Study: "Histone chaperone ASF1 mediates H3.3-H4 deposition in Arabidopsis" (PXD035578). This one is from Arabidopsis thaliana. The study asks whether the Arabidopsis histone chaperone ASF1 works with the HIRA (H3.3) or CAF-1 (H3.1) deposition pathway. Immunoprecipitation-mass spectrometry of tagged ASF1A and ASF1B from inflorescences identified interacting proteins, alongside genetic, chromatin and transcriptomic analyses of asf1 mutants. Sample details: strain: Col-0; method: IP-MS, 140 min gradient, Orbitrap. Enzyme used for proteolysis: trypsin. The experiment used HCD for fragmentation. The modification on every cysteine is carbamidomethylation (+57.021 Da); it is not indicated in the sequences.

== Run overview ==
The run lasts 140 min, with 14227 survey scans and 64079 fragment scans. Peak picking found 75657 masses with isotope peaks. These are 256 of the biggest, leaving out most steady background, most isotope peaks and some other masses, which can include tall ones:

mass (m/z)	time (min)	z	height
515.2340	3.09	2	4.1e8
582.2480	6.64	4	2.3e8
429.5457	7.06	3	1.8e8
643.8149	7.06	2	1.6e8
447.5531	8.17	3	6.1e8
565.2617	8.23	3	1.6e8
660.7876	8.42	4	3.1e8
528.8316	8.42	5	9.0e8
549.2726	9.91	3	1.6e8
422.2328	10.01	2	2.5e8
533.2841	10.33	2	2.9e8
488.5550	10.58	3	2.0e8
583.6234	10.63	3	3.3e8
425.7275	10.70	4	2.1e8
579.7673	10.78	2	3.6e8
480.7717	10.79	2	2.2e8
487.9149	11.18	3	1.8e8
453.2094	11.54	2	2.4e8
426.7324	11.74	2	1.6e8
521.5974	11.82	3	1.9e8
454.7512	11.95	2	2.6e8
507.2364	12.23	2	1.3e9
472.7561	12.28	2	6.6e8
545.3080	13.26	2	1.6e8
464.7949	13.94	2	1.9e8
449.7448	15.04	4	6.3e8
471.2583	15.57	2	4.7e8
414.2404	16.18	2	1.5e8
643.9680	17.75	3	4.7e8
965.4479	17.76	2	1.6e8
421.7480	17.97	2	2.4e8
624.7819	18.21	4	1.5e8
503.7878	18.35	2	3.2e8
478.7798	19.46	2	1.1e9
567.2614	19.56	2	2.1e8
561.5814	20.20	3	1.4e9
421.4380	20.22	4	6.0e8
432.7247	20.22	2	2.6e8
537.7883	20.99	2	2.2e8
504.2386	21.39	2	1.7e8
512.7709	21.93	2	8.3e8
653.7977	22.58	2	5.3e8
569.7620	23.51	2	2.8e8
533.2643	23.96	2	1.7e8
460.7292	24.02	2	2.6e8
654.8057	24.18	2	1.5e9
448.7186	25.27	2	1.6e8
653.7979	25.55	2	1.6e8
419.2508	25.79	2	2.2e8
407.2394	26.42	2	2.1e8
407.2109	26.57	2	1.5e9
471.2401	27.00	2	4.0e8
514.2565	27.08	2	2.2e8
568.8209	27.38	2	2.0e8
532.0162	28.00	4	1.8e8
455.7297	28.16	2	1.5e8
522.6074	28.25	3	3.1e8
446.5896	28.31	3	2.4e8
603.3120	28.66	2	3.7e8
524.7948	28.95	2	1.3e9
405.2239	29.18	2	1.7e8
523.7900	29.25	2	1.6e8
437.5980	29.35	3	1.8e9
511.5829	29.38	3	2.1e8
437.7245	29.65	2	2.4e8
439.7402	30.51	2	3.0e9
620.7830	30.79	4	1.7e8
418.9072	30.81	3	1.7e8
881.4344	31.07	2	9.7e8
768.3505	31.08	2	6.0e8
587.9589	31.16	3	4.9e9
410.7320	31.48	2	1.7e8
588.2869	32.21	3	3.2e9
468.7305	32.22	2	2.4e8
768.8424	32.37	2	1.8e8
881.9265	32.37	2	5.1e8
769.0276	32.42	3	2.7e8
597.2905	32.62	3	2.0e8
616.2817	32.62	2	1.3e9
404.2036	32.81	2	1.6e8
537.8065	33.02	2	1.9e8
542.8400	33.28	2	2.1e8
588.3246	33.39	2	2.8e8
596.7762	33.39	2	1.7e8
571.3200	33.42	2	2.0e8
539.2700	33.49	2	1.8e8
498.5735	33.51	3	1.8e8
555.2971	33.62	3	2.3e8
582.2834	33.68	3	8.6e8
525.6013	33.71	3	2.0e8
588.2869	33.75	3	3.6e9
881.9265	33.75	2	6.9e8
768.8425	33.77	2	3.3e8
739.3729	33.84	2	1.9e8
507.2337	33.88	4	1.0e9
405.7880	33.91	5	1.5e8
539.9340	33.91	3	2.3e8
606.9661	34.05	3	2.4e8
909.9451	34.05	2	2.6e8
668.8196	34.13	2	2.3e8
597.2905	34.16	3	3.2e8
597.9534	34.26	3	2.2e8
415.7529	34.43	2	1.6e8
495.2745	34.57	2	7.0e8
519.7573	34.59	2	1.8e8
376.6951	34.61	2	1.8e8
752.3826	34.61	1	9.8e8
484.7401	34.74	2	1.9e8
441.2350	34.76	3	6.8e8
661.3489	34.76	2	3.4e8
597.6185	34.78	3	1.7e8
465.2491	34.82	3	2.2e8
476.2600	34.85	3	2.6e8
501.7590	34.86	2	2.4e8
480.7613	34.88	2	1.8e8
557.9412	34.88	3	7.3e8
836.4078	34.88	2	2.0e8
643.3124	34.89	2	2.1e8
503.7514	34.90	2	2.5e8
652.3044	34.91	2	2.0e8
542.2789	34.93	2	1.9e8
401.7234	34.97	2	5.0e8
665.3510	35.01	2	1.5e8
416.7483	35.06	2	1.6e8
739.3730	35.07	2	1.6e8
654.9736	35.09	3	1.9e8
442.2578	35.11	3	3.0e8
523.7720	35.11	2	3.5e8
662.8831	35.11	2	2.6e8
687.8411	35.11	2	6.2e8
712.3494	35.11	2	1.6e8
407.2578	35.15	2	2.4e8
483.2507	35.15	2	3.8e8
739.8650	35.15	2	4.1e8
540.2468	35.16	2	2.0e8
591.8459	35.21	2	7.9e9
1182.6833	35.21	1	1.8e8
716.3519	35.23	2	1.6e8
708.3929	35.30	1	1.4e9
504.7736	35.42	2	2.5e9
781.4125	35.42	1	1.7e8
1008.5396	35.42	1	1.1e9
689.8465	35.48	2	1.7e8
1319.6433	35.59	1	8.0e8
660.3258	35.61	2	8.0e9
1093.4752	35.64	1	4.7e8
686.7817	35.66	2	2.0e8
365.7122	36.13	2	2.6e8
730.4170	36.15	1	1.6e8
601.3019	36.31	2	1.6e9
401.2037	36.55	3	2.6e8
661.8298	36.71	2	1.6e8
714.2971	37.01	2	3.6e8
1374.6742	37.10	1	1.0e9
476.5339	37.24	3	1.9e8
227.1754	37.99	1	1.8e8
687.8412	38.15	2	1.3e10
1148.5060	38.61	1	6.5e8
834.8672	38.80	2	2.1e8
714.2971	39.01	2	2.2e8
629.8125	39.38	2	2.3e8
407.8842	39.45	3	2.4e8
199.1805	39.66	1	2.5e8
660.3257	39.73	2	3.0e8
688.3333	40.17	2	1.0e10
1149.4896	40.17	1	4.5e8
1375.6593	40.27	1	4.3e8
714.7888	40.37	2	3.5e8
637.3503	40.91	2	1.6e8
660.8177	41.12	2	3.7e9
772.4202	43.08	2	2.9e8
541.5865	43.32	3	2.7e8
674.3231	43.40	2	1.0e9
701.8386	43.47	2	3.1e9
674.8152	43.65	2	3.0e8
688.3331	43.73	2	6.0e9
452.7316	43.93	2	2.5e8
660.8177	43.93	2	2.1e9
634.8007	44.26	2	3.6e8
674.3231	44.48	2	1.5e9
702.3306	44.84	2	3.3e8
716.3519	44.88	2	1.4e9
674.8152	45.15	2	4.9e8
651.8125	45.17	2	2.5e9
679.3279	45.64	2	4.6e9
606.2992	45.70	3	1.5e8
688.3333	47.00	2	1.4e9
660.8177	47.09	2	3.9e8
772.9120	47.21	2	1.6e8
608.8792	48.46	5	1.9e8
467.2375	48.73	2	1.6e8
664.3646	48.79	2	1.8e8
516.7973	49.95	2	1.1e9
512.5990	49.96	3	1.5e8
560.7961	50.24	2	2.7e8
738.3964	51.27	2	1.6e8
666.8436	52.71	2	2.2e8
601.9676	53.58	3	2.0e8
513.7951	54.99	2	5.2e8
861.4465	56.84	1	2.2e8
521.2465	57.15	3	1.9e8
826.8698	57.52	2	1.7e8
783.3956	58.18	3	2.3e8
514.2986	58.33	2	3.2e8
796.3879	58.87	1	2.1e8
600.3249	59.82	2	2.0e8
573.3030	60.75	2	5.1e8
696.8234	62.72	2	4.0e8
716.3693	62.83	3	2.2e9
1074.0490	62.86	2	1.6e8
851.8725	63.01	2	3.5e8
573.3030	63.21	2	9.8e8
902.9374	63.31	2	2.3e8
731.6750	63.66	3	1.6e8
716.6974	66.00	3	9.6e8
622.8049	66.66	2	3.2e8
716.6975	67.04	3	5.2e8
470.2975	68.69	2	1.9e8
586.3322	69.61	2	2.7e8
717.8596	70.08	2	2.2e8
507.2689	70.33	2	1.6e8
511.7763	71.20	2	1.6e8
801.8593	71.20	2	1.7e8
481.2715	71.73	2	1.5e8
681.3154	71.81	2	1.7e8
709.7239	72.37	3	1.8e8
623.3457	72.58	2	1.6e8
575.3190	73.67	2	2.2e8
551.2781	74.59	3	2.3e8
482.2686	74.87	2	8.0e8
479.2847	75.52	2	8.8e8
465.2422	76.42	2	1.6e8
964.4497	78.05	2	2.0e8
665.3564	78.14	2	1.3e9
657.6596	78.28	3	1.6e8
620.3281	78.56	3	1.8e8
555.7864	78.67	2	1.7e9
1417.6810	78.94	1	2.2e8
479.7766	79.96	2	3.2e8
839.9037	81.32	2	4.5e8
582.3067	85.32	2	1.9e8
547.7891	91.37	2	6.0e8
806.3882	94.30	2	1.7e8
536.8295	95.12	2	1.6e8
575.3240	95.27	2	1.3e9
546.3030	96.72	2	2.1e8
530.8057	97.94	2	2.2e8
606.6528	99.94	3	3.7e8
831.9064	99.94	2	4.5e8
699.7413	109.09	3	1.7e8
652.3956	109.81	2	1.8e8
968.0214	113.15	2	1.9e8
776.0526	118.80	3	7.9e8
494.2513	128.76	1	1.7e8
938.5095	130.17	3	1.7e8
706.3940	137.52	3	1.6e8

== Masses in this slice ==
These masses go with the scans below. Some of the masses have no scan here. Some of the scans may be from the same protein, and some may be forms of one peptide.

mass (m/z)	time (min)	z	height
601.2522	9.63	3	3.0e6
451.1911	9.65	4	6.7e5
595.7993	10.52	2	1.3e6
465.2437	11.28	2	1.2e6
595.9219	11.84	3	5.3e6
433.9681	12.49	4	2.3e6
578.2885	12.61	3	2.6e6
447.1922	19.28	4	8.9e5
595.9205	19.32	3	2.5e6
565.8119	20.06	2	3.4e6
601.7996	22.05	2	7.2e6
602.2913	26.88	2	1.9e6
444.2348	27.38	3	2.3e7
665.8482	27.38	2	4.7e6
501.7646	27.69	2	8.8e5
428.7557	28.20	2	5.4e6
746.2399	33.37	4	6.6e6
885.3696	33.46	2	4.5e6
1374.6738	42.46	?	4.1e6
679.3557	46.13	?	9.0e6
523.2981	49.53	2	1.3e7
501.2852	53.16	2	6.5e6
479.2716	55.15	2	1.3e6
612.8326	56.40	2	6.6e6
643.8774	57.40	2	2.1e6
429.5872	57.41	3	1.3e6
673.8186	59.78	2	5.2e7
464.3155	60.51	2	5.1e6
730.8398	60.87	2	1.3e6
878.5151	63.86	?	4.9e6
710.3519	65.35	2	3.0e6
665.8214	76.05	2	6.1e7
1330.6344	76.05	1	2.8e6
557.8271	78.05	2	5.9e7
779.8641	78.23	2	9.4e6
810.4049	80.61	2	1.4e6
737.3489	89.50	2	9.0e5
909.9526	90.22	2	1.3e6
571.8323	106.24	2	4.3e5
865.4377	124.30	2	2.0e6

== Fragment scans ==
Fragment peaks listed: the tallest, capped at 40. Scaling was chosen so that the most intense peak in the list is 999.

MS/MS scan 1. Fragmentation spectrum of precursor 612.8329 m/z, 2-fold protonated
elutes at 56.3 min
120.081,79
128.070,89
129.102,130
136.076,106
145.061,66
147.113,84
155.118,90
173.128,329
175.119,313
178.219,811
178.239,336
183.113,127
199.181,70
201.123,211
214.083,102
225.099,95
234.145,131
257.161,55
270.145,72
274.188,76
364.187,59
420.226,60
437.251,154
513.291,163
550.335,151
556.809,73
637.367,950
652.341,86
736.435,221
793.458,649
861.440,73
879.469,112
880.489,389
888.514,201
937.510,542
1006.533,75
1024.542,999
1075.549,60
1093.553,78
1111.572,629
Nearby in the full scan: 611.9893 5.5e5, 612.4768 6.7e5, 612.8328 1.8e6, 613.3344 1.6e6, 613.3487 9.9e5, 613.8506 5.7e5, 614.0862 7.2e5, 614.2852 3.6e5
Explained peaks: 175.119 y1 | 274.188 y2 | 437.251 y3 | 550.335 y4 | 637.367 y5 | 736.435 y6 | 793.458 y7 | 880.489 y8 | 937.510 y9 | 1024.542 y10 | 1111.572 y11 | 201.123 b2 | 257.161 y2-NH3 | 420.226 y3-NH3 | 1006.533 y10-H2O | 183.113 b2-H2O | 270.145 b3-H2O | 173.128 a2 | 145.061 int. SG | 364.187 int. SLY | 136.076 Imm-Y
Putative IDs:
  LSSGSGVSLYVR (near certain, 99%)
Source protein: Small RNA degrading nuclease 3 (SDN3, Q8RXK2)

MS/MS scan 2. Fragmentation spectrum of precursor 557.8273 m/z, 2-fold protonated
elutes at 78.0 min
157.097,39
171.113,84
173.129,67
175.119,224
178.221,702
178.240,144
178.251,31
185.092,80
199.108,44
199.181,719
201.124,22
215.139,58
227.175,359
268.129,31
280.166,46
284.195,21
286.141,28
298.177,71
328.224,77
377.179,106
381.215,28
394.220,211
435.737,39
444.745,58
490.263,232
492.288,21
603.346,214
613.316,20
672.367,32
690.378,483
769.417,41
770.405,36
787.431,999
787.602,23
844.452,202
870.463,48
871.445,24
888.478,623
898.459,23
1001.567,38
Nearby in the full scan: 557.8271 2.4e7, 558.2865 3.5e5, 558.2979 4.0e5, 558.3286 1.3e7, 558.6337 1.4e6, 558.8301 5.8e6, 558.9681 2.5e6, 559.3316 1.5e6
Explained peaks: 175.119 y1 | 377.179 y3 | 490.263 y4 | 603.346 y5 | 690.378 y6 | 787.431 y7 | 394.220 y7(2+) | 888.478 y8 | 444.745 y8(2+) | 1001.567 y9 | 227.175 b2 | 328.224 b3 | 672.367 y6-H2O | 769.417 y7-H2O | 770.405 y7-NH3 | 870.463 y8-H2O | 871.445 y8-NH3 | 435.737 y8-H2O(2+) | 199.181 a2 | 157.097 int. PS-CO | 171.113 int. TP-CO | 173.129 int. SI-CO | 185.092 int. PS | 199.108 int. TP | 201.124 int. SI | 215.139 int. IT | 268.129 int. TPS-H2O | 280.166 int. PSI-H2O | 286.141 int. TPS | 298.177 int. PSI | 613.316 int. PSILSD
Putative IDs:
  LITPSILSDR (near certain, 99%)
Source protein: Small ribosomal subunit protein eS25x (RPS25D, Q8GYL5) (or a close relative)

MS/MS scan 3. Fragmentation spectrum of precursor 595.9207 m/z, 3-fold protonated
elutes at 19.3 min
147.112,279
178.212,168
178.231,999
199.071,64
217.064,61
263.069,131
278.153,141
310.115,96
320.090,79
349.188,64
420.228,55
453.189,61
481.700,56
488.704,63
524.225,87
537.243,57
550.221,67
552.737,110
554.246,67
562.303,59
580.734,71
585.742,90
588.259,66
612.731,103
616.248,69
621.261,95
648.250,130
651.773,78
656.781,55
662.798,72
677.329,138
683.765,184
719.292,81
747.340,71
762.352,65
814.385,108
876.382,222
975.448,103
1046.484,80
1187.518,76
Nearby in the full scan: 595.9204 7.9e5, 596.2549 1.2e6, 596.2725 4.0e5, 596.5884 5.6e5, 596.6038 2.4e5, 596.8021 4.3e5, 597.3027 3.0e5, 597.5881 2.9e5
Explained peaks: 147.112 y1 | 278.153 y2 | 349.188 y3 | 420.228 y4 | 562.303 y6 | 677.329 y7 | 814.385 y8 | 537.243 y10(2+) | 1187.518 y11 | 662.798 y12(2+) | 762.352 y15(2+) | 263.069 b2 | 320.090 b3 | 612.731 b11(2+) | 648.250 b12(2+) | 683.765 b13(2+) | 719.292 b14(2+) | 199.071 b2-CH4SO
Putative IDs:
  M[+15.9949]DGAAHNCVHDAAAAMK (near certain, 99%)
Source protein: Small RNA degrading nuclease 3 (SDN3, Q8RXK2)

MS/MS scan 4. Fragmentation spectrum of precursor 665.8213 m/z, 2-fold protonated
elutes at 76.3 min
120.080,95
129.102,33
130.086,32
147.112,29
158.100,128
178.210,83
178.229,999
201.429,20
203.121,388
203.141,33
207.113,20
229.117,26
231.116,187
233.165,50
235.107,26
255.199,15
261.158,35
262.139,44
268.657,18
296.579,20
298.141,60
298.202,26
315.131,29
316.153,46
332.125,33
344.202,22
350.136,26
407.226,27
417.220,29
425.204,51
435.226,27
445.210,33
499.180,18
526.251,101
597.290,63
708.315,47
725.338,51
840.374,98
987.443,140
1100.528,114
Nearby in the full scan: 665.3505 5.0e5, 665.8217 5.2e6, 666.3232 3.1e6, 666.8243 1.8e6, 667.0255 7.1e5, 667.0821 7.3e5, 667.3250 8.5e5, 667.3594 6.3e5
Explained peaks: 147.112 y1 | 262.139 y2 | 425.204 y3 | 526.251 y4 | 597.290 y5 | 840.374 y7 | 987.443 y8 | 1100.528 y9 | 231.116 b2 | 344.202 b3 | 129.102 y1-H2O | 130.086 y1-NH3 | 708.315 y6-NH3 | 203.121 a2 | 233.165 int. LF-CO | 261.158 int. LF | 315.131 int. DQA | 120.080 Imm-F
Putative IDs:
  MVLFDQATYDK (near certain, 99%)
Source protein: Small ribosomal subunit protein eS25x (RPS25D, Q8GYL5) (or a close relative)

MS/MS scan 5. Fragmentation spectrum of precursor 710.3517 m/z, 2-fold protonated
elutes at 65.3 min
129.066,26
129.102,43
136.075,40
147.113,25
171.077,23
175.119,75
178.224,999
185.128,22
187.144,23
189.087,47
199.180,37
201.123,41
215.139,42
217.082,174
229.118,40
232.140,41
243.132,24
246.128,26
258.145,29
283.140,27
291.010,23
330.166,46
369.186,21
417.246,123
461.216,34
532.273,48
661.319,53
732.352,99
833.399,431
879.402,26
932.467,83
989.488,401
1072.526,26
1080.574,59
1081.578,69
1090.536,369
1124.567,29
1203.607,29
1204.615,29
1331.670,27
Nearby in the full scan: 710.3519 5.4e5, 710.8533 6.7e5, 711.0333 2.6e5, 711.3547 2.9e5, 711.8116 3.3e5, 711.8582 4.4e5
Explained peaks: 175.119 y1 | 417.246 y3 | 532.273 y4 | 661.319 y5 | 732.352 y6 | 833.399 y7 | 932.467 y8 | 989.488 y9 | 1090.536 y10 | 217.082 b2 | 330.166 b3 | 1072.526 y10-H2O | 189.087 a2 | 187.144 int. IT-CO | 201.123 int. VT | 215.139 int. IT | 229.118 int. DI | 243.132 int. LE | 258.145 int. TGV
Putative IDs:
  TDITGVTAEDLER (near certain, 99%)
Source protein: Small RNA degrading nuclease 3 (SDN3, Q8RXK2)

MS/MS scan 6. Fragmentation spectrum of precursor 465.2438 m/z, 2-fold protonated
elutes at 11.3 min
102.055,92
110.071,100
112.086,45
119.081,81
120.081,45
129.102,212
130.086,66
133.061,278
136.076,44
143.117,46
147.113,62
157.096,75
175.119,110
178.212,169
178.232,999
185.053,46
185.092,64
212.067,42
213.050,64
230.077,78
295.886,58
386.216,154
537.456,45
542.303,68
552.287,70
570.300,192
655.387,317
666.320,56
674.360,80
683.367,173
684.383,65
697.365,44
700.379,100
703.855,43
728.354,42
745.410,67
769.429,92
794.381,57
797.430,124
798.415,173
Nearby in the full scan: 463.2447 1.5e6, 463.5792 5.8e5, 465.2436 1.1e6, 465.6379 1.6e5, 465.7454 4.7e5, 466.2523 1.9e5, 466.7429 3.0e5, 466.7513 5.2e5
Explained peaks: 133.061 y1 | 700.379 y6 | 386.216 b3 | 570.300 b5 | 797.430 b7 | 230.077 y2-NH3 | 552.287 b5-H2O | 542.303 a5 | 769.429 a7 | 112.086 Imm-R-NH3
Putative IDs:
  TQRPSLNN (very likely, 95%)
Source protein: Small RNA degrading nuclease 3 (SDN3, Q8RXK2)

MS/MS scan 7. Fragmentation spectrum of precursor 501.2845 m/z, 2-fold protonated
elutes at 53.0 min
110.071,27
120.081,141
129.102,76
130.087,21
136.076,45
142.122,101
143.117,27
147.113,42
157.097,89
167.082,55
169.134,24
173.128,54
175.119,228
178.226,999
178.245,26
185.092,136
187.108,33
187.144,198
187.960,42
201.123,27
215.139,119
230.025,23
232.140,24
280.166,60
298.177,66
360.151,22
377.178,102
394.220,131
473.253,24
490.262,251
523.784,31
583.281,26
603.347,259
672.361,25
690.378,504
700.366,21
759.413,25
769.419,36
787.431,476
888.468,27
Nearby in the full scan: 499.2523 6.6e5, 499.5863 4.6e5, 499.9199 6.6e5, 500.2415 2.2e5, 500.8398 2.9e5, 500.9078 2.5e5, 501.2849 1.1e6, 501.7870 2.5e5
Against scan 2, the neutral mass is about 113.09 Da lighter. Recurring here: that scan's y1, y3, y4, y5, y6, y7 and y7(2+). Shifted by that mass: that scan's b3 to 215.139 (b2 here).
Explained peaks: 175.119 y1 | 377.178 y3 | 490.262 y4 | 603.347 y5 | 690.378 y6 | 787.431 y7 | 394.220 y7(2+) | 215.139 b2 | 360.151 y3-NH3 | 769.419 y7-H2O | 187.144 a2 | 157.097 int. PS-CO | 167.082 int. PS-H2O | 173.128 int. SI-CO | 185.092 int. PS | 201.123 int. SI | 280.166 int. PSI-H2O | 298.177 int. PSI
Putative IDs:
  ITPSILSDR (near certain, 99%)
Source protein: Small ribosomal subunit protein eS25x (RPS25D, Q8GYL5) (or a close relative)

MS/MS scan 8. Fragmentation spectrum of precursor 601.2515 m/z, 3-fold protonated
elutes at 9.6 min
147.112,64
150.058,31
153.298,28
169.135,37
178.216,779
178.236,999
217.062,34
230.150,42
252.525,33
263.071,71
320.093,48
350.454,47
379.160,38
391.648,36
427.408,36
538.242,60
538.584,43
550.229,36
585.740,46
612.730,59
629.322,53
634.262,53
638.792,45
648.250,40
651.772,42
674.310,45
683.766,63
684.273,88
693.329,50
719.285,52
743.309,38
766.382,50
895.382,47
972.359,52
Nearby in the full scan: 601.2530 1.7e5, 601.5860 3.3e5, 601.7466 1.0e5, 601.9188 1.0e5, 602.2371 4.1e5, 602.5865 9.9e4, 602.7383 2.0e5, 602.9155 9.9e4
Relative to scan 3, the neutral mass is about 15.99 Da heavier. Recurring here: that scan's b2, b3, b11(2+), b12(2+), b13(2+), b14(2+) and y1. Shifted by that mass: that scan's y7 to 693.329.
Explained peaks: 147.112 y1 | 693.329 y7 | 263.071 b2 | 320.093 b3 | 972.359 b9 | 612.730 b11(2+) | 648.250 b12(2+) | 683.766 b13(2+) | 719.285 b14(2+) | 230.150 y2-CH4SO | 629.322 y7-CH4SO | 766.382 y8-CH4SO | 684.273 b13(2+) iso1
Putative IDs:
  M[+15.9949]DGAAHNCVHDAAAAM[+15.9949]K (near certain, 99%)
Source protein: Small RNA degrading nuclease 3 (SDN3, Q8RXK2)

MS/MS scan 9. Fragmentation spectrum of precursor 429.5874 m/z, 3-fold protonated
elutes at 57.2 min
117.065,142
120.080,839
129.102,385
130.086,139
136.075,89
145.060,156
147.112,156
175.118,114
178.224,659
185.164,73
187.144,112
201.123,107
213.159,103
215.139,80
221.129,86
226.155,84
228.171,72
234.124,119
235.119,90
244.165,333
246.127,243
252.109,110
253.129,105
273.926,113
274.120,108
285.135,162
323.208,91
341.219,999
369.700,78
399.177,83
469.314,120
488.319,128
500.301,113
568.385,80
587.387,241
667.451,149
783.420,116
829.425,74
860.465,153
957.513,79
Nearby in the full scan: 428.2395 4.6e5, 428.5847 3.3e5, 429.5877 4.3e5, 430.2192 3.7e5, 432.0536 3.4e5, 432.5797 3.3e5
Explained peaks: 147.112 y1 | 244.165 y2 | 341.219 y3 | 469.314 y4 | 568.385 y5 | 667.451 y6 | 145.060 b2 | 129.102 y1-H2O | 130.086 y1-NH3 | 226.155 y2-H2O | 323.208 y3-H2O | 117.065 a2 | 185.164 int. LV-CO | 187.144 int. TL-CO | 213.159 int. LV | 215.139 int. TL | 228.171 int. VK | 120.080 Imm-F
Putative IDs:
  SGNFTLVVKPPK (near certain, 99%)
Source protein: Small RNA degrading nuclease 3 (SDN3, Q8RXK2)

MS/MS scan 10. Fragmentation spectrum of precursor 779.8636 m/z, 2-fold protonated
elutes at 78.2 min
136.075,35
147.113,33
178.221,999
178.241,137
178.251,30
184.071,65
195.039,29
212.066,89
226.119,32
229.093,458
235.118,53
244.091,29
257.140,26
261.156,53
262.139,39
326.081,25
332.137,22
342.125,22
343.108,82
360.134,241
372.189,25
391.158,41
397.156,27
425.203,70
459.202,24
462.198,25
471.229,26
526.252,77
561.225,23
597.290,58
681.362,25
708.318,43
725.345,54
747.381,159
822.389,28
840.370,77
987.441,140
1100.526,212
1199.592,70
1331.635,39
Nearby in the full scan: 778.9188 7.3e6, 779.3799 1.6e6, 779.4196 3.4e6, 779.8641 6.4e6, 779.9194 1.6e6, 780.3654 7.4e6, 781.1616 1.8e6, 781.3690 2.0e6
Compared with scan 4, this peptide measures about 228.08 Da heavier. The peaks in common include scan 4's y1, y2, y3, y4, y5, y7, y8 and y9. Moved by the same mass: scan 4's b2 to 459.202 (b4 here).
Explained peaks: 147.113 y1 | 262.139 y2 | 425.203 y3 | 526.252 y4 | 597.290 y5 | 725.345 y6 | 840.370 y7 | 987.441 y8 | 1100.526 y9 | 1199.592 y10 | 229.093 b2 | 360.134 b3 | 459.202 b4 | 708.318 y6-NH3 | 212.066 b2-NH3 | 342.125 b3-H2O | 343.108 b3-NH3 | 332.137 a3 | 244.091 int. DQ | 391.158 int. FDQ | 462.198 int. FDQA | 136.075 Imm-Y
Putative IDs:
  NNMVLFDQATYDK (near certain, 99%)
Source protein: Small ribosomal subunit protein eS25x (RPS25D, Q8GYL5) (or a close relative)

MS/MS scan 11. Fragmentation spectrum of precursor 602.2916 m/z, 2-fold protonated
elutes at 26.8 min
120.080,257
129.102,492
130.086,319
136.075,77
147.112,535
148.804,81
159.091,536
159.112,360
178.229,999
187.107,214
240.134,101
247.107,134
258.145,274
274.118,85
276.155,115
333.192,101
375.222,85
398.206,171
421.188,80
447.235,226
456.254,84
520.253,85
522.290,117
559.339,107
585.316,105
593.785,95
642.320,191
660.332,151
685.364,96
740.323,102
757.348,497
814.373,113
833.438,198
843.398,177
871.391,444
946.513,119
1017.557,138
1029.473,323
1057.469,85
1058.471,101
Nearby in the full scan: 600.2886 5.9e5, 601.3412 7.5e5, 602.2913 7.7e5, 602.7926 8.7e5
Explained peaks: 147.112 y1 | 333.192 y2 | 447.235 y4 | 456.254 b4 | 642.320 b6 | 757.348 b7 | 814.373 b8 | 871.391 b9 | 1057.469 b10 | 129.102 y1-H2O | 130.086 y1-NH3 | 740.323 b7-NH3 | 843.398 a9 | 1029.473 a10 | 159.091 Imm-W | 1058.471 b10 iso1
Putative IDs:
  RGLEGEN[+0.9840]GGWK (near certain, 99%)
Source protein: Small RNA degrading nuclease 3 (SDN3, Q8RXK2)

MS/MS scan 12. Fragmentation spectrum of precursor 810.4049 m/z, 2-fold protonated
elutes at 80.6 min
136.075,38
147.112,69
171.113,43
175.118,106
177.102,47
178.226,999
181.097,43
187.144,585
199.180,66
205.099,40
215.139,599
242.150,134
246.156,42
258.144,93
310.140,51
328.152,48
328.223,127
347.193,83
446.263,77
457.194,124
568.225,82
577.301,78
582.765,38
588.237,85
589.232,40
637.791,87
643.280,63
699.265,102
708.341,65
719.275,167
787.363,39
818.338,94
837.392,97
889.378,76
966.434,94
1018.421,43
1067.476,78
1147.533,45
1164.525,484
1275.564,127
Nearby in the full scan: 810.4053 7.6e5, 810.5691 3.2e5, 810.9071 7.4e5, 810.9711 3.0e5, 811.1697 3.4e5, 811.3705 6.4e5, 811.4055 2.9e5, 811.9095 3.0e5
Explained peaks: 147.112 y1 | 347.193 y3 | 446.263 y4 | 577.301 y5 | 708.341 y6 | 837.392 y7 | 966.434 y8 | 1067.476 y9 | 1164.525 y10 | 582.765 y10(2+) | 215.139 b2 | 328.223 b3 | 258.144 y2-H2O | 1275.564 y11-NH3 | 637.791 y11-H2O(2+) | 187.144 a2 | 171.113 int. VA | 242.150 int. IQ | 310.140 int. PTE-H2O | 328.152 int. PTE | 457.194 int. PTEE | 588.237 int. PTEEM | 719.275 int. PTEEMM
Putative IDs:
  TLIQPTEEMMVAEK (near certain, 99%)
Source protein: Small RNA degrading nuclease 3 (SDN3, Q8RXK2)

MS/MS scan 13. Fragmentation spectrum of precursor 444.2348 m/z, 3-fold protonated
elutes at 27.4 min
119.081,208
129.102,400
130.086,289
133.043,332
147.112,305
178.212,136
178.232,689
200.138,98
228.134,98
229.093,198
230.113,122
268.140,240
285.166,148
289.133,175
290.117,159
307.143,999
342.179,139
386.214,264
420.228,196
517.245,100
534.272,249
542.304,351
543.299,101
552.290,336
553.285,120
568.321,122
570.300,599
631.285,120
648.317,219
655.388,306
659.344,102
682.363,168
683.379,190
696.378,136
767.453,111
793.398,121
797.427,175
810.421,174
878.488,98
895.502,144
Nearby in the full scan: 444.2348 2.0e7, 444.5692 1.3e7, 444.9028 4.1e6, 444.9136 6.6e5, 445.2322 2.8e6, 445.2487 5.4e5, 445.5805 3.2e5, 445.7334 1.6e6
Compared with scan 6, the neutral mass is about 401.21 Da heavier. Recurring here: that scan's b3, b5 and b7. Moved by the same mass: that scan's y1 to 534.272 (y4 here).
Explained peaks: 147.112 y1 | 307.143 y2 | 420.228 y3 | 534.272 y4 | 648.317 y5 | 230.113 b2 | 386.214 b3 | 570.300 b5 | 683.379 b6 | 797.427 b7 | 129.102 y1-H2O | 130.086 y1-NH3 | 289.133 y2-H2O | 290.117 y2-NH3 | 517.245 y4-NH3 | 631.285 y5-NH3 | 552.290 b5-H2O | 542.304 a5 | 655.388 a6 | 200.138 int. LN-CO | 228.134 int. LN | 229.093 int. NN | 285.166 int. QR | 342.179 int. LNN | 133.043 Imm-C(cam)
Putative IDs:
  TQRPSLNNLCK (near certain, 99%)
Source protein: Small RNA degrading nuclease 3 (SDN3, Q8RXK2)

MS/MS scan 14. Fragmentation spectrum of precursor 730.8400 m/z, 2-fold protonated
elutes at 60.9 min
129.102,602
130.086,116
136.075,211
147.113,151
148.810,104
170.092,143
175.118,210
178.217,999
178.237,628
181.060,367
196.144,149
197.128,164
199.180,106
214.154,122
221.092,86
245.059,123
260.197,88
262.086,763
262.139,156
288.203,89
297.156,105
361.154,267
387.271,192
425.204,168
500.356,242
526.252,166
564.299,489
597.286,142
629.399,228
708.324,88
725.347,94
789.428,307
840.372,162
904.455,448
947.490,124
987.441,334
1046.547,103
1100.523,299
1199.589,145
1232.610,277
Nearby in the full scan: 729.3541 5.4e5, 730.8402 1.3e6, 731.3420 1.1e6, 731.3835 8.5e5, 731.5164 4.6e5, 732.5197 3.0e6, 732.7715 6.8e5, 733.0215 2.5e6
Compared with scan 10, this peptide measures about 98.05 Da lighter. The peaks in common include scan 10's y3, y4, y5, y6, y7, y8, y9 and y10. Shifted by that mass: that scan's b3 to 262.086 (b2 here), b4 to 361.154 (b3 here).
Explained peaks: 147.113 y1 | 262.139 y2 | 425.204 y3 | 526.252 y4 | 597.286 y5 | 725.347 y6 | 840.372 y7 | 987.441 y8 | 1100.523 y9 | 1199.589 y10 | 262.086 b2 | 361.154 b3 | 129.102 y1-H2O | 130.086 y1-NH3 | 708.324 y6-NH3 | 245.059 b2-NH3 | 297.156 b3-CH4SO | 136.075 Imm-Y
Putative IDs:
  NM[+15.9949]VLFDQATYDK (near certain, 99%)
Source protein: Small ribosomal subunit protein eS25x (RPS25D, Q8GYL5) (or a close relative)

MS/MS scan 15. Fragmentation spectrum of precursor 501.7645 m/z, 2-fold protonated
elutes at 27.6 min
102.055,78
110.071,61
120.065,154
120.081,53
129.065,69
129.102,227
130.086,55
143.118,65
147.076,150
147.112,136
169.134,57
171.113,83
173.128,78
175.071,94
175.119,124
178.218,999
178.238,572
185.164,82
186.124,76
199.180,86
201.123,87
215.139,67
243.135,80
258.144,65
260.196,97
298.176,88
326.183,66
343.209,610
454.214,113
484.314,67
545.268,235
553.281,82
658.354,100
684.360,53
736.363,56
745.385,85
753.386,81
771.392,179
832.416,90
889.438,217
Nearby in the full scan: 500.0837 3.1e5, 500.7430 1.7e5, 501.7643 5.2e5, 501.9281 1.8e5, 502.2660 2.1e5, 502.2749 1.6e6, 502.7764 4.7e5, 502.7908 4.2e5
Explained peaks: 175.119 y1 | 343.209 y3 | 545.268 y5 | 658.354 y6 | 745.385 y7 | 832.416 y8 | 889.438 y9 | 171.113 b2 | 258.144 b3 | 326.183 y3-NH3 | 143.118 a2
Putative IDs:
  LGSSLSDPAR (near certain, 99%)
Source protein: Small RNA degrading nuclease 3 (SDN3, Q8RXK2)

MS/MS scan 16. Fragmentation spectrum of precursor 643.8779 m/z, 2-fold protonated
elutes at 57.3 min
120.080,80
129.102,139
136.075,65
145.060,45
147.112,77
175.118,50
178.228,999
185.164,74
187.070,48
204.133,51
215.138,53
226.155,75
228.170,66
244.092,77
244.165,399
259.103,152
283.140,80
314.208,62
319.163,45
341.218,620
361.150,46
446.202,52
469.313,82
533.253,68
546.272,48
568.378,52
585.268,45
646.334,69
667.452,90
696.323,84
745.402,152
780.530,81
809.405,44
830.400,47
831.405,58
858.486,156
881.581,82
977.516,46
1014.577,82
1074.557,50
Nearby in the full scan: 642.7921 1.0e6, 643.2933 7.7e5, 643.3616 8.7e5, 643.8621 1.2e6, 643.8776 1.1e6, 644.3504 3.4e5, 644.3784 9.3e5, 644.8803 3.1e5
Same neutral mass as scan 9, at another charge and at about the same time. The peaks in common include that scan's b2, y1, y2, y3, y4, y5 and y6.
Explained peaks: 147.112 y1 | 244.165 y2 | 341.218 y3 | 469.313 y4 | 568.378 y5 | 667.452 y6 | 780.530 y7 | 881.581 y8 | 145.060 b2 | 259.103 b3 | 129.102 y1-H2O | 226.155 y2-H2O | 314.208 int. TLV | 120.080 Imm-F
Putative IDs:
  SGNFTLVVKPPK (near certain, 99%)
Source protein: Small RNA degrading nuclease 3 (SDN3, Q8RXK2)

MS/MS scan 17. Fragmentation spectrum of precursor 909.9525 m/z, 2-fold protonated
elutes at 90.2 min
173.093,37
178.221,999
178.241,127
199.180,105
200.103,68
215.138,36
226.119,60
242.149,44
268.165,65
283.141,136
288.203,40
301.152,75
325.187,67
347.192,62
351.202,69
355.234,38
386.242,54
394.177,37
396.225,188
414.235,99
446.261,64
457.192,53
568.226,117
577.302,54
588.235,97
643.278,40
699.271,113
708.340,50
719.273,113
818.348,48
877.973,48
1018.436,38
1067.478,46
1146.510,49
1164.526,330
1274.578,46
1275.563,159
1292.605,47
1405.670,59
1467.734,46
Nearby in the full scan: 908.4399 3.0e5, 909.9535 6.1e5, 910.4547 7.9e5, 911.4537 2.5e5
Against scan 12, the neutral mass is about 199.10 Da heavier. Shared peaks include that scan's y3, y4, y5, y6, y9 and y10. Shifted by that mass: scan 12's b2 to 414.235 (b5 here).
Explained peaks: 347.192 y3 | 446.261 y4 | 577.302 y5 | 708.340 y6 | 1067.478 y9 | 1164.526 y10 | 1405.670 y12 | 200.103 b3 | 301.152 b4 | 414.235 b5 | 1146.510 y10-H2O | 1274.578 y11-H2O | 1275.563 y11-NH3 | 283.141 b4-H2O | 396.225 b5-H2O | 386.242 a5 | 355.234 int. LIQ | 457.192 int. PTEE | 588.235 int. PTEEM | 719.273 int. PTEEMM
Putative IDs:
  GAATLIQPTEEMMVAEK (near certain, 99%)
Source protein: Small RNA degrading nuclease 3 (SDN3, Q8RXK2)

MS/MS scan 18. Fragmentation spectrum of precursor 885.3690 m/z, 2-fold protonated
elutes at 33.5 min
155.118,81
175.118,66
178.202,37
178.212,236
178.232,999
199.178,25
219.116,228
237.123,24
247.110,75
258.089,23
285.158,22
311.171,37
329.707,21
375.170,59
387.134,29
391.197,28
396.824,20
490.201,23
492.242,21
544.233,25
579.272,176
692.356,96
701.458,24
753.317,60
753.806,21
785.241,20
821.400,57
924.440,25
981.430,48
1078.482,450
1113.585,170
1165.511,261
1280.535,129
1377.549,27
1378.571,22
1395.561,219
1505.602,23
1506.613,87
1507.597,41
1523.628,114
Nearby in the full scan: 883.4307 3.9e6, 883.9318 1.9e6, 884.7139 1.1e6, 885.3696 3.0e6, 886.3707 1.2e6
Explained peaks: 175.118 y1 | 391.197 y3 | 492.242 y4 | 579.272 y5 | 692.356 y6 | 821.400 y7 | 981.430 y8 | 1078.482 y9 | 1165.511 y10 | 1280.535 y11 | 1395.561 y12 | 1523.628 y13 | 247.110 b2 | 375.170 b3 | 490.201 b4 | 1377.549 y12-H2O | 1505.602 y13-H2O | 1506.613 y13-NH3 | 753.317 y13-H2O(2+) | 753.806 y13-NH3(2+) | 311.171 b3-CH4SO | 219.116 a2 | 258.089 int. PC | 387.134 int. PCE
Putative IDs:
  M[+15.9949]VQDDSPCEISTSER (near certain, 99%)
Source protein: Small RNA degrading nuclease 3 (SDN3, Q8RXK2)

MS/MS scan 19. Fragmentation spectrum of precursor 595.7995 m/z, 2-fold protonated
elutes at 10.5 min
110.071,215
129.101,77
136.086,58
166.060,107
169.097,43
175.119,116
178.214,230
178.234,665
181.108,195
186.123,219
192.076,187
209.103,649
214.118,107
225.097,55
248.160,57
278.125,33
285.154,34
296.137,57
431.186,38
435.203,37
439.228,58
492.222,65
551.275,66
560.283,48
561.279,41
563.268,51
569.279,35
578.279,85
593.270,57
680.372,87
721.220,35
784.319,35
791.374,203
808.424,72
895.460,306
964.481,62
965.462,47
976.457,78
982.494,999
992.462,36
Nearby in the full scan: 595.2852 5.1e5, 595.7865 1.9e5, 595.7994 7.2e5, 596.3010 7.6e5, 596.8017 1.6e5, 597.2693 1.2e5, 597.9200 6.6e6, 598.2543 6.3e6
Explained peaks: 175.119 y1 | 439.228 y3 | 680.372 y5 | 808.424 y6 | 895.460 y7 | 982.494 y8 | 560.283 y9(2+) | 209.103 b2 | 296.137 b3 | 964.481 y8-H2O | 965.462 y8-NH3 | 551.275 y9-H2O(2+) | 278.125 b3-H2O | 181.108 a2 | 225.097 int. HS | 431.186 int. SSQQ | 110.071 Imm-H
Putative IDs:
  AHSSQQIYTR (near certain, 99%)
Source protein: Small ribosomal subunit protein eS25x (RPS25D, Q8GYL5) (or a close relative)

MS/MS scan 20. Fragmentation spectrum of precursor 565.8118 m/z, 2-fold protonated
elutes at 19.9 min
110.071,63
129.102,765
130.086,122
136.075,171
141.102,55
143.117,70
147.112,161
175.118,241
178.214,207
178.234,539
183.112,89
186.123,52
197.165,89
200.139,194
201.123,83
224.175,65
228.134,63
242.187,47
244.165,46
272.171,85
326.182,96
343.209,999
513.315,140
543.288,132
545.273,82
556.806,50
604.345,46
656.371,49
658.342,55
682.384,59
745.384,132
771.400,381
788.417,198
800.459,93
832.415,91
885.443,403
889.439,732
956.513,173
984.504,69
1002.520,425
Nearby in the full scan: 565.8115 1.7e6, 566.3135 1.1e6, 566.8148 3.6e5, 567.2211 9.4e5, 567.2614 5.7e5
Against scan 15, the neutral mass is about 128.09 Da heavier. Shared peaks include that scan's y1, y3, y5, y6, y7, y8 and y9.
Explained peaks: 175.118 y1 | 343.209 y3 | 545.273 y5 | 658.342 y6 | 745.384 y7 | 832.415 y8 | 889.439 y9 | 1002.520 y10 | 242.187 b2 | 788.417 b8 | 956.513 b10 | 326.182 y3-NH3 | 984.504 y10-H2O | 224.175 b2-H2O | 228.134 b5-H2O(2+) | 656.371 b7-NH3 | 771.400 b8-NH3 | 556.806 p-H2O(2+) | 183.112 int. SL-H2O | 201.123 int. SL
Putative IDs:
  KLGSSLSDPAR (near certain, 99%)
Source protein: Small RNA degrading nuclease 3 (SDN3, Q8RXK2)

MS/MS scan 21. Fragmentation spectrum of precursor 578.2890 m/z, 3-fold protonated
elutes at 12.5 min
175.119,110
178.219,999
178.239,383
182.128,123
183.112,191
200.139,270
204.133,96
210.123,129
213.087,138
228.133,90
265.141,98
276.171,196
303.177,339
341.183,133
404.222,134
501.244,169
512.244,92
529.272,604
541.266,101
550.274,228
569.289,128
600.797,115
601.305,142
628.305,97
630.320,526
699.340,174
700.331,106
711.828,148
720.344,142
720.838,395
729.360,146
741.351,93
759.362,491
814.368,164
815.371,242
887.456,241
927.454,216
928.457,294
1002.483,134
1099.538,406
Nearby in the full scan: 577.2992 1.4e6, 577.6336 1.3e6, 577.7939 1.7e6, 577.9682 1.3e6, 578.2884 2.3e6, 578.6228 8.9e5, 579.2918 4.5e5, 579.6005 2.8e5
Explained peaks: 175.119 y1 | 303.177 y2 | 529.272 y4 | 265.141 y4(2+) | 630.320 y5 | 759.362 y6 | 887.456 y7 | 1002.483 y8 | 1099.538 y9 | 550.274 y9(2+) | 600.797 y10(2+) | 276.171 b2 | 512.244 y4-NH3 | 741.351 y6-H2O | 541.266 y9-H2O(2+) | 720.344 y12-H2O(2+) | 720.838 y12-NH3(2+) | 213.087 int. PD | 341.183 int. PDK
Putative IDs:
  FKQETPDKETPEQR (near certain, 99%)
Source protein: Small RNA degrading nuclease 3 (SDN3, Q8RXK2)

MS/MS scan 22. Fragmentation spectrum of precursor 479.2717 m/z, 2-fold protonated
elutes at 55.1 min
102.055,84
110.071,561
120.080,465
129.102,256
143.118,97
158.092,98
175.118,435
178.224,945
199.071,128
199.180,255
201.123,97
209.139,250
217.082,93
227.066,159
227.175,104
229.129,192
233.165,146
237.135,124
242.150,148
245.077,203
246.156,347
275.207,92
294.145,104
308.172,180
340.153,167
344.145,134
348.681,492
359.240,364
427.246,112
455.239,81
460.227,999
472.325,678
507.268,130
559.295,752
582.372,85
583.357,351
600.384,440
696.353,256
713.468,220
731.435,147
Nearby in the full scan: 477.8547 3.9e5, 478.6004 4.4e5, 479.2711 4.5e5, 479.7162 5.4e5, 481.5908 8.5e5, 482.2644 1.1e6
Explained peaks: 175.118 y1 | 246.156 y2 | 359.240 y3 | 472.325 y4 | 600.384 y5 | 713.468 y6 | 245.077 b2 | 158.092 y1-NH3 | 229.129 y2-NH3 | 583.357 y5-NH3 | 227.066 b2-H2O | 340.153 b3-H2O | 102.055 a1 | 217.082 a2
Putative IDs:
  EDLQLIAR (near certain, 99%)
Source protein: Small RNA degrading nuclease 3 (SDN3, Q8RXK2)

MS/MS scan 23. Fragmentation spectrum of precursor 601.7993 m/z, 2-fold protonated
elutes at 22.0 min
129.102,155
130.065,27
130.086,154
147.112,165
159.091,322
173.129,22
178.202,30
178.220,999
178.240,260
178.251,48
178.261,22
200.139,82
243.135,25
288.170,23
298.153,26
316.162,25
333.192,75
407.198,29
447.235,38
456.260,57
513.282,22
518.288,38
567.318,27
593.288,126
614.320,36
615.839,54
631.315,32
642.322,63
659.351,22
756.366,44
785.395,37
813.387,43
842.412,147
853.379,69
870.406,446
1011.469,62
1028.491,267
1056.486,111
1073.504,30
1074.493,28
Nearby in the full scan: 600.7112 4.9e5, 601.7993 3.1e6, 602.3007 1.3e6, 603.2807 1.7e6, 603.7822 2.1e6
Compared with scan 11, this peptide measures about 0.98 Da lighter. Recurring here: scan 11's b4, b6, y1, y2 and y4. Moved by the same mass: scan 11's b7 to 756.366, b8 to 813.387, b9 to 870.406, b10 to 1056.486.
Explained peaks: 147.112 y1 | 333.192 y2 | 447.235 y4 | 456.260 b4 | 513.282 b5 | 642.322 b6 | 756.366 b7 | 813.387 b8 | 407.198 b8(2+) | 870.406 b9 | 1056.486 b10 | 129.102 y1-H2O | 130.086 y1-NH3 | 316.162 y2-NH3 | 1028.491 y10-H2O | 853.379 b9-NH3 | 785.395 a8 | 842.412 a9 | 593.288 p-NH3(2+) | 243.135 int. LE | 159.091 Imm-W
Putative IDs:
  RGLEGENGGWK (near certain, 99%)
Source protein: Small RNA degrading nuclease 3 (SDN3, Q8RXK2)

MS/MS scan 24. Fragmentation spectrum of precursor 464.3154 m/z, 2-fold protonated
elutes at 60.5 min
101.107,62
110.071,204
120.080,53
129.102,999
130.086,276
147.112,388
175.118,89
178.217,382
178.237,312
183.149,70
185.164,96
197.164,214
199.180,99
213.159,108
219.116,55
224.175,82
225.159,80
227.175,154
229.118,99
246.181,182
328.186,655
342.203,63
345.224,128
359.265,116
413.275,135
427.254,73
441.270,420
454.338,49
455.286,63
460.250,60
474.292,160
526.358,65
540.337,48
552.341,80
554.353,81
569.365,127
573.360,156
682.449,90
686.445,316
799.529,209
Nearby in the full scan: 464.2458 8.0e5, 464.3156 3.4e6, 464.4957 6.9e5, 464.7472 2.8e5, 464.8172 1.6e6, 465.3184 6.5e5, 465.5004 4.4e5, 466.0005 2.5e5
Explained peaks: 147.112 y1 | 246.181 y2 | 359.265 y3 | 474.292 y4 | 573.360 y5 | 686.445 y6 | 799.529 y7 | 454.338 b4 | 569.365 b5 | 682.449 b6 | 129.102 y1-H2O | 130.086 y1-NH3 | 224.175 b2-H2O | 225.159 b2-NH3 | 552.341 b5-NH3 | 101.107 a1 | 328.186 int. LVD | 427.254 int. VDLV | 441.270 int. LLVD
Putative IDs:
  KLLVDLVK (near certain, 99%)
Source protein: Small RNA degrading nuclease 3 (SDN3, Q8RXK2)

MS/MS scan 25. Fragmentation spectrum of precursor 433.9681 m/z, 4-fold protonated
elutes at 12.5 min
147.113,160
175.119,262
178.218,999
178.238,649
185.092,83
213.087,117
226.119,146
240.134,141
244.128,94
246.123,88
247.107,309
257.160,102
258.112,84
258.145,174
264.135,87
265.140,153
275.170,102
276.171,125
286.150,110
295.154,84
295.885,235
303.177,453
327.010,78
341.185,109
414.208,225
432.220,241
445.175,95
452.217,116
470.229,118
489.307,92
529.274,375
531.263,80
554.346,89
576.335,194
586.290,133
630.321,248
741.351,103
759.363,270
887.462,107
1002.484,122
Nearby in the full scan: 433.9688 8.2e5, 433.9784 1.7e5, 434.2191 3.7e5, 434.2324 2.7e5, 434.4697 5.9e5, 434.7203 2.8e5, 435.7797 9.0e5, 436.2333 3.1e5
The same neutral mass as scan 21, at another charge and at about the same time. Shared peaks include that scan's y1, y2, y4, y4(2+), y5, y6, y7 and y8.
Explained peaks: 175.119 y1 | 303.177 y2 | 432.220 y3 | 529.274 y4 | 265.140 y4(2+) | 630.321 y5 | 759.363 y6 | 887.462 y7 | 1002.484 y8 | 276.171 b2 | 286.150 y2-NH3 | 414.208 y3-H2O | 741.351 y6-H2O | 341.185 int. PDK
Putative IDs:
  FKQETPDKETPEQR (near certain, 99%)
Source protein: Small RNA degrading nuclease 3 (SDN3, Q8RXK2)

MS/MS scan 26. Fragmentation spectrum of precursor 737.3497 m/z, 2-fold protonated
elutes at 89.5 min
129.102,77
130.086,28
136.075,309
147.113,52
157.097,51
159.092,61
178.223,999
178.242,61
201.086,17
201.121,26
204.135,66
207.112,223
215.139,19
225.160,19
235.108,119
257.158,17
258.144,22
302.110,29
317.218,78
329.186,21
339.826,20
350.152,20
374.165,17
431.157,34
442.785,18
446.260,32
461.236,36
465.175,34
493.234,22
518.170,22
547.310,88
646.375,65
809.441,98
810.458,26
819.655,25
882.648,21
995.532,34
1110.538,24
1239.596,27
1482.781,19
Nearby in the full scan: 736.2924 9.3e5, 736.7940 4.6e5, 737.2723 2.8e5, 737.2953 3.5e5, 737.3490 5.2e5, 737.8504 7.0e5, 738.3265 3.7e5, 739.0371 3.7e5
Explained peaks: 147.113 y1 | 204.135 y2 | 317.218 y3 | 446.260 y4 | 547.310 y5 | 646.375 y6 | 809.441 y7 | 1110.538 y9 | 1239.596 y10 | 235.108 b2 | 129.102 y1-H2O | 130.086 y1-NH3 | 207.112 a2 | 201.086 int. AE | 350.152 int. WY | 431.157 int. EDW | 465.175 int. DWY | 136.075 Imm-Y | 159.092 Imm-W
Putative IDs:
  YAEDWYVTELGK (near certain, 99%)
Source protein: Small RNA degrading nuclease 3 (SDN3, Q8RXK2)

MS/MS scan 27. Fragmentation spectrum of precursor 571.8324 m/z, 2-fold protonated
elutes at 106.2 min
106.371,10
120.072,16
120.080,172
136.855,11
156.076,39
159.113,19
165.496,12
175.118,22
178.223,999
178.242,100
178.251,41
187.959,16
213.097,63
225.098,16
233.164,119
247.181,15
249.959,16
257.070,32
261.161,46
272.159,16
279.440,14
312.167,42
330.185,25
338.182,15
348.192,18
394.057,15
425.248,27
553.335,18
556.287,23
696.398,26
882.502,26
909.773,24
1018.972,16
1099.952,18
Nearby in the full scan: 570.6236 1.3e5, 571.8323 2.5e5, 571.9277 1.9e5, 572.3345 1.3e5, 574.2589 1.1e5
Explained peaks: 156.076 y1 | 213.097 y2 | 312.167 y3 | 425.248 y4 | 696.398 y7 | 882.502 y9 | 261.161 b2 | 348.192 b3 | 330.185 b3-H2O | 233.164 a2 | 272.159 int. GTI | 120.080 Imm-F
Putative IDs:
  FLSVGTILVGH (near certain, 99%)
Source protein: Small RNA degrading nuclease 3 (SDN3, Q8RXK2)

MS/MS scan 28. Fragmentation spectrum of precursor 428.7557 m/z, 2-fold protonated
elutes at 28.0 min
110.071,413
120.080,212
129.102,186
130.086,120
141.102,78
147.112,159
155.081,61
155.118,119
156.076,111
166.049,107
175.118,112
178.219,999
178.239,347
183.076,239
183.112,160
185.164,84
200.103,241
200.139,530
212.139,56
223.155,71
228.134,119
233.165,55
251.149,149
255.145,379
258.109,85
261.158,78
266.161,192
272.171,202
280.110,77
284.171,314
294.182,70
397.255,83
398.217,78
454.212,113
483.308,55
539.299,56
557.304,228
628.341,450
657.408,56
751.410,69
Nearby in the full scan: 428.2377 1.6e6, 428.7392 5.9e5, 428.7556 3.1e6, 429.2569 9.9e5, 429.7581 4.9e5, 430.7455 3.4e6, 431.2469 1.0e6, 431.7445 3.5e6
Explained peaks: 147.112 y1 | 284.171 y2 | 397.255 y3 | 657.408 y5 | 200.103 b2 | 129.102 y1-H2O | 130.086 y1-NH3 | 266.161 y2-H2O | 183.076 b2-NH3 | 398.217 int. FLH | 110.071 Imm-H | 120.080 Imm-F
Putative IDs:
  AQLFLHK (likely, 65%)
  other (long shot, 35%)
Source protein: Small RNA degrading nuclease 3 (SDN3, Q8RXK2), if the peptide is right

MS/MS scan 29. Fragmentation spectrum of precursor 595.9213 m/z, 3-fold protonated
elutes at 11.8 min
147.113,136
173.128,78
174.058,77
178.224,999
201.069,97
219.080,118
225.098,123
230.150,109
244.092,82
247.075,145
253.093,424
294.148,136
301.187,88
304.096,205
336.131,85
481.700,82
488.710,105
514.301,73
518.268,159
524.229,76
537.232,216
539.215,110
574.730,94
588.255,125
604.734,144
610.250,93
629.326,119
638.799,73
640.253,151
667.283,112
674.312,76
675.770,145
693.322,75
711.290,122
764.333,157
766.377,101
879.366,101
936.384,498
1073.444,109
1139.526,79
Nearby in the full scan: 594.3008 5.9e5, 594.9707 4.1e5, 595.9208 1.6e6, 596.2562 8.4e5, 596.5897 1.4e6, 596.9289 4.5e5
Against scan 8, this peptide measures about 15.99 Da lighter. Shared peaks include scan 8's y1 and y7. Shifted by that mass, divided by the ion's charge: that scan's b2 to 247.075, b3 to 304.096, b11(2+) to 604.734, b12(2+) to 640.253, b13(2+) to 675.770.
Explained peaks: 147.113 y1 | 294.148 y2 | 693.322 y7 | 247.075 b2 | 304.096 b3 | 604.734 b11(2+) | 640.253 b12(2+) | 675.770 b13(2+) | 711.290 b14(2+) | 230.150 y2-CH4SO | 301.187 y3-CH4SO | 514.301 y6-CH4SO | 629.326 y7-CH4SO | 1139.526 y11-CH4SO | 219.080 a2 | 244.092 int. DGA
Putative IDs:
  MDGAAHNCVHDAAAAM[+15.9949]K (near certain, 99%)
Source protein: Small RNA degrading nuclease 3 (SDN3, Q8RXK2)
Probably co-isolated: DHTVSATHGDMDQNTR (3+), giving 253.093 b2 | 518.268 y4 | 764.333 y6 | 879.366 y7 | 936.384 y8 | 1073.444 y9

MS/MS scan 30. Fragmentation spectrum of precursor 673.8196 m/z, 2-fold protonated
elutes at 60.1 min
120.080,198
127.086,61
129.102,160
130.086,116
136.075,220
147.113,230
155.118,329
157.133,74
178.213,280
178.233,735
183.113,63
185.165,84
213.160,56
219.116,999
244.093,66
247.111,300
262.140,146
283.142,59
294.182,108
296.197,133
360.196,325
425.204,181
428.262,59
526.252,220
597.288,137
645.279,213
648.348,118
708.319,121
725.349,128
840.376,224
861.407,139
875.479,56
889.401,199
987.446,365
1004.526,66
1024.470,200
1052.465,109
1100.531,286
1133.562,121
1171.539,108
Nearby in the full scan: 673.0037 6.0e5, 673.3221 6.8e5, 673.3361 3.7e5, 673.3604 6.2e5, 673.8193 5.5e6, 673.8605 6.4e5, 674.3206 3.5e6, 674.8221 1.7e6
Compared with scan 4, this peptide measures about 16.00 Da heavier. The peaks in common include that scan's y1, y2, y3, y4, y5, y7, y8 and y9. Moved by the same mass: scan 4's b2 to 247.111, b3 to 360.196.
Explained peaks: 147.113 y1 | 262.140 y2 | 425.204 y3 | 526.252 y4 | 597.288 y5 | 725.349 y6 | 840.376 y7 | 987.446 y8 | 1100.531 y9 | 247.111 b2 | 360.196 b3 | 129.102 y1-H2O | 130.086 y1-NH3 | 708.319 y6-NH3 | 183.113 b2-CH4SO | 296.197 b3-CH4SO | 219.116 a2 | 185.165 int. VL-CO | 213.160 int. VL | 244.093 int. DQ | 120.080 Imm-F | 136.075 Imm-Y
Putative IDs:
  M[+15.9949]VLFDQATYDK (near certain, 99%)
Source protein: Small ribosomal subunit protein eS25x (RPS25D, Q8GYL5) (or a close relative)

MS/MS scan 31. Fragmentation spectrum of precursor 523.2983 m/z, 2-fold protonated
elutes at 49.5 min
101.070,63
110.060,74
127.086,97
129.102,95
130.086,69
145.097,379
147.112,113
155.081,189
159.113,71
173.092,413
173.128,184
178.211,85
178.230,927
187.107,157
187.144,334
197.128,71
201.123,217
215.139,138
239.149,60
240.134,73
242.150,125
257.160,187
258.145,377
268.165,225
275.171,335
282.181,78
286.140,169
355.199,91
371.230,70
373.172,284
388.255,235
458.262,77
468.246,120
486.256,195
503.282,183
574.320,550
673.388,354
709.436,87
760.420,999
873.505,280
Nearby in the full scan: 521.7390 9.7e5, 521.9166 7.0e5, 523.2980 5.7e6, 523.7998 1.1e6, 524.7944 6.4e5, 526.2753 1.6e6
Explained peaks: 147.112 y1 | 275.171 y2 | 388.255 y3 | 503.282 y4 | 574.320 y5 | 673.388 y6 | 760.420 y7 | 873.505 y8 | 173.092 b2 | 129.102 y1-H2O | 130.086 y1-NH3 | 257.160 y2-H2O | 258.145 y2-NH3 | 371.230 y3-NH3 | 486.256 y4-NH3 | 155.081 b2-H2O | 268.165 b3-H2O | 355.199 b4-H2O | 145.097 a2 | 159.113 int. SV-CO | 173.128 int. LS-CO | 187.107 int. SV | 187.144 int. TL-CO | 197.128 int. TL-H2O | 201.123 int. LS | 215.139 int. TL | 242.150 int. IQ | 286.140 int. VAD | 373.172 int. SVAD | 101.070 Imm-Q
Putative IDs:
  ATLSVADIQK (near certain, 99%)
Source protein: Small RNA degrading nuclease 3 (SDN3, Q8RXK2)

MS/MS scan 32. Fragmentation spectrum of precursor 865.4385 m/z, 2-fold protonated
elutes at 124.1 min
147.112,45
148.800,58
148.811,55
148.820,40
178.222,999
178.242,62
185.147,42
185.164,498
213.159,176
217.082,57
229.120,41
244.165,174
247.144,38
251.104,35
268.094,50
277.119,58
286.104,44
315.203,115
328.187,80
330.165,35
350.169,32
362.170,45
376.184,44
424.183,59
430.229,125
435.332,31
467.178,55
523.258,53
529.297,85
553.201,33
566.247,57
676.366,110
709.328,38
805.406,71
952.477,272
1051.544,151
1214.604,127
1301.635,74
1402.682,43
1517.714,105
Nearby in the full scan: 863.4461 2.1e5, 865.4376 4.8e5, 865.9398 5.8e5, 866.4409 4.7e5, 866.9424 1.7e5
Explained peaks: 147.112 y1 | 244.165 y2 | 315.203 y3 | 430.229 y4 | 529.297 y5 | 676.366 y6 | 805.406 y7 | 952.477 y8 | 1051.544 y9 | 1214.604 y10 | 1301.635 y11 | 1402.682 y12 | 1517.714 y13 | 213.159 b2 | 328.187 b3 | 185.164 a2 | 217.082 int. DT | 229.120 int. ID | 247.144 int. VF | 251.104 int. SY | 277.119 int. FE | 330.165 int. IDT | 350.169 int. SYV | 362.170 int. FVD | 376.184 int. VFE | 424.183 int. FEF | 467.178 int. DTSY | 523.258 int. VFEF
Putative IDs:
  VIDTSYVFEFVDAPK (near certain, 99%)
Source protein: Small RNA degrading nuclease 3 (SDN3, Q8RXK2)

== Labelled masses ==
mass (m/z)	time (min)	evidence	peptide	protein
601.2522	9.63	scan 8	M[+15.9949]DGAAHNCVHDAAAAM[+15.9949]K	SDN3
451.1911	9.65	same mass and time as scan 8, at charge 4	M[+15.9949]DGAAHNCVHDAAAAM[+15.9949]K	SDN3
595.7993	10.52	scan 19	AHSSQQIYTR	RPS25D (or a close relative)
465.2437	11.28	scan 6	TQRPSLNN	SDN3
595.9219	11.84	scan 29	MDGAAHNCVHDAAAAM[+15.9949]K	SDN3
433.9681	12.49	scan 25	FKQETPDKETPEQR	SDN3
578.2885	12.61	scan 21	FKQETPDKETPEQR	SDN3
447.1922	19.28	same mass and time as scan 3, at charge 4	M[+15.9949]DGAAHNCVHDAAAAMK	SDN3
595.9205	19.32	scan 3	M[+15.9949]DGAAHNCVHDAAAAMK	SDN3
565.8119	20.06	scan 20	KLGSSLSDPAR	SDN3
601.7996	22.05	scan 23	RGLEGENGGWK	SDN3
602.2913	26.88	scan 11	RGLEGEN[+0.9840]GGWK	SDN3
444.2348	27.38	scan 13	TQRPSLNNLCK	SDN3
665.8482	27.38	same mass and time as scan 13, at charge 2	TQRPSLNNLCK	SDN3
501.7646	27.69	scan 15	LGSSLSDPAR	SDN3
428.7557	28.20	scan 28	AQLFLHK (uncertain)	SDN3, if the peptide is right
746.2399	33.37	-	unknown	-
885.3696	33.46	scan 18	M[+15.9949]VQDDSPCEISTSER	SDN3
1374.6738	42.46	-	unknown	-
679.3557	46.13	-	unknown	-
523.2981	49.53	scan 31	ATLSVADIQK	SDN3
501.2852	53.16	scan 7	ITPSILSDR	RPS25D (or a close relative)
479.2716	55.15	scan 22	EDLQLIAR	SDN3
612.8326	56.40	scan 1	LSSGSGVSLYVR	SDN3
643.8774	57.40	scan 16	SGNFTLVVKPPK	SDN3
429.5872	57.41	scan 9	SGNFTLVVKPPK	SDN3
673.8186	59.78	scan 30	M[+15.9949]VLFDQATYDK	RPS25D (or a close relative)
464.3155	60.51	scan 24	KLLVDLVK	SDN3
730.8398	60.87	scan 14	NM[+15.9949]VLFDQATYDK	RPS25D (or a close relative)
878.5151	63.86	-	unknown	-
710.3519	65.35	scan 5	TDITGVTAEDLER	SDN3
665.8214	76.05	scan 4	MVLFDQATYDK	RPS25D (or a close relative)
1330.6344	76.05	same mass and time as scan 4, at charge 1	MVLFDQATYDK	RPS25D (or a close relative)
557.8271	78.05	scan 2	LITPSILSDR	RPS25D (or a close relative)
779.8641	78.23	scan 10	NNMVLFDQATYDK	RPS25D (or a close relative)
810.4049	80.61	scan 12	TLIQPTEEMMVAEK	SDN3
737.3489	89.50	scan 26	YAEDWYVTELGK	SDN3
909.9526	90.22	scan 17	GAATLIQPTEEMMVAEK	SDN3
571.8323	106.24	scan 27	FLSVGTILVGH	SDN3
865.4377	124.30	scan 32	VIDTSYVFEFVDAPK	SDN3

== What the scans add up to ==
- Scans 1, 3, 5, 6, 8, 9, 11, 12, 13, 15, 16, 17, 18, 20, 21, 22, 23, 24, 25, 26, 27, 29, 31 and 32: 19 peptides of Small RNA degrading nuclease 3 (SDN3, Q8RXK2). These scans cover residues 11-18, 23-33, 42-52, 69-76, 90-103, 123-134, 191-213, 218-228, 244-269, 278-294, 303-319, 352-363, 420-434 and 546-557 of its 782 residues. Scan 28 may belong here too.
- Scans 2, 4, 7, 10, 14, 19 and 30: 6 peptides of Small ribosomal subunit protein eS25x (RPS25D, Q8GYL5). These scans cover residues 38-50, 60-69 and 95-104 of its 108 residues. Each could also come from a close relative.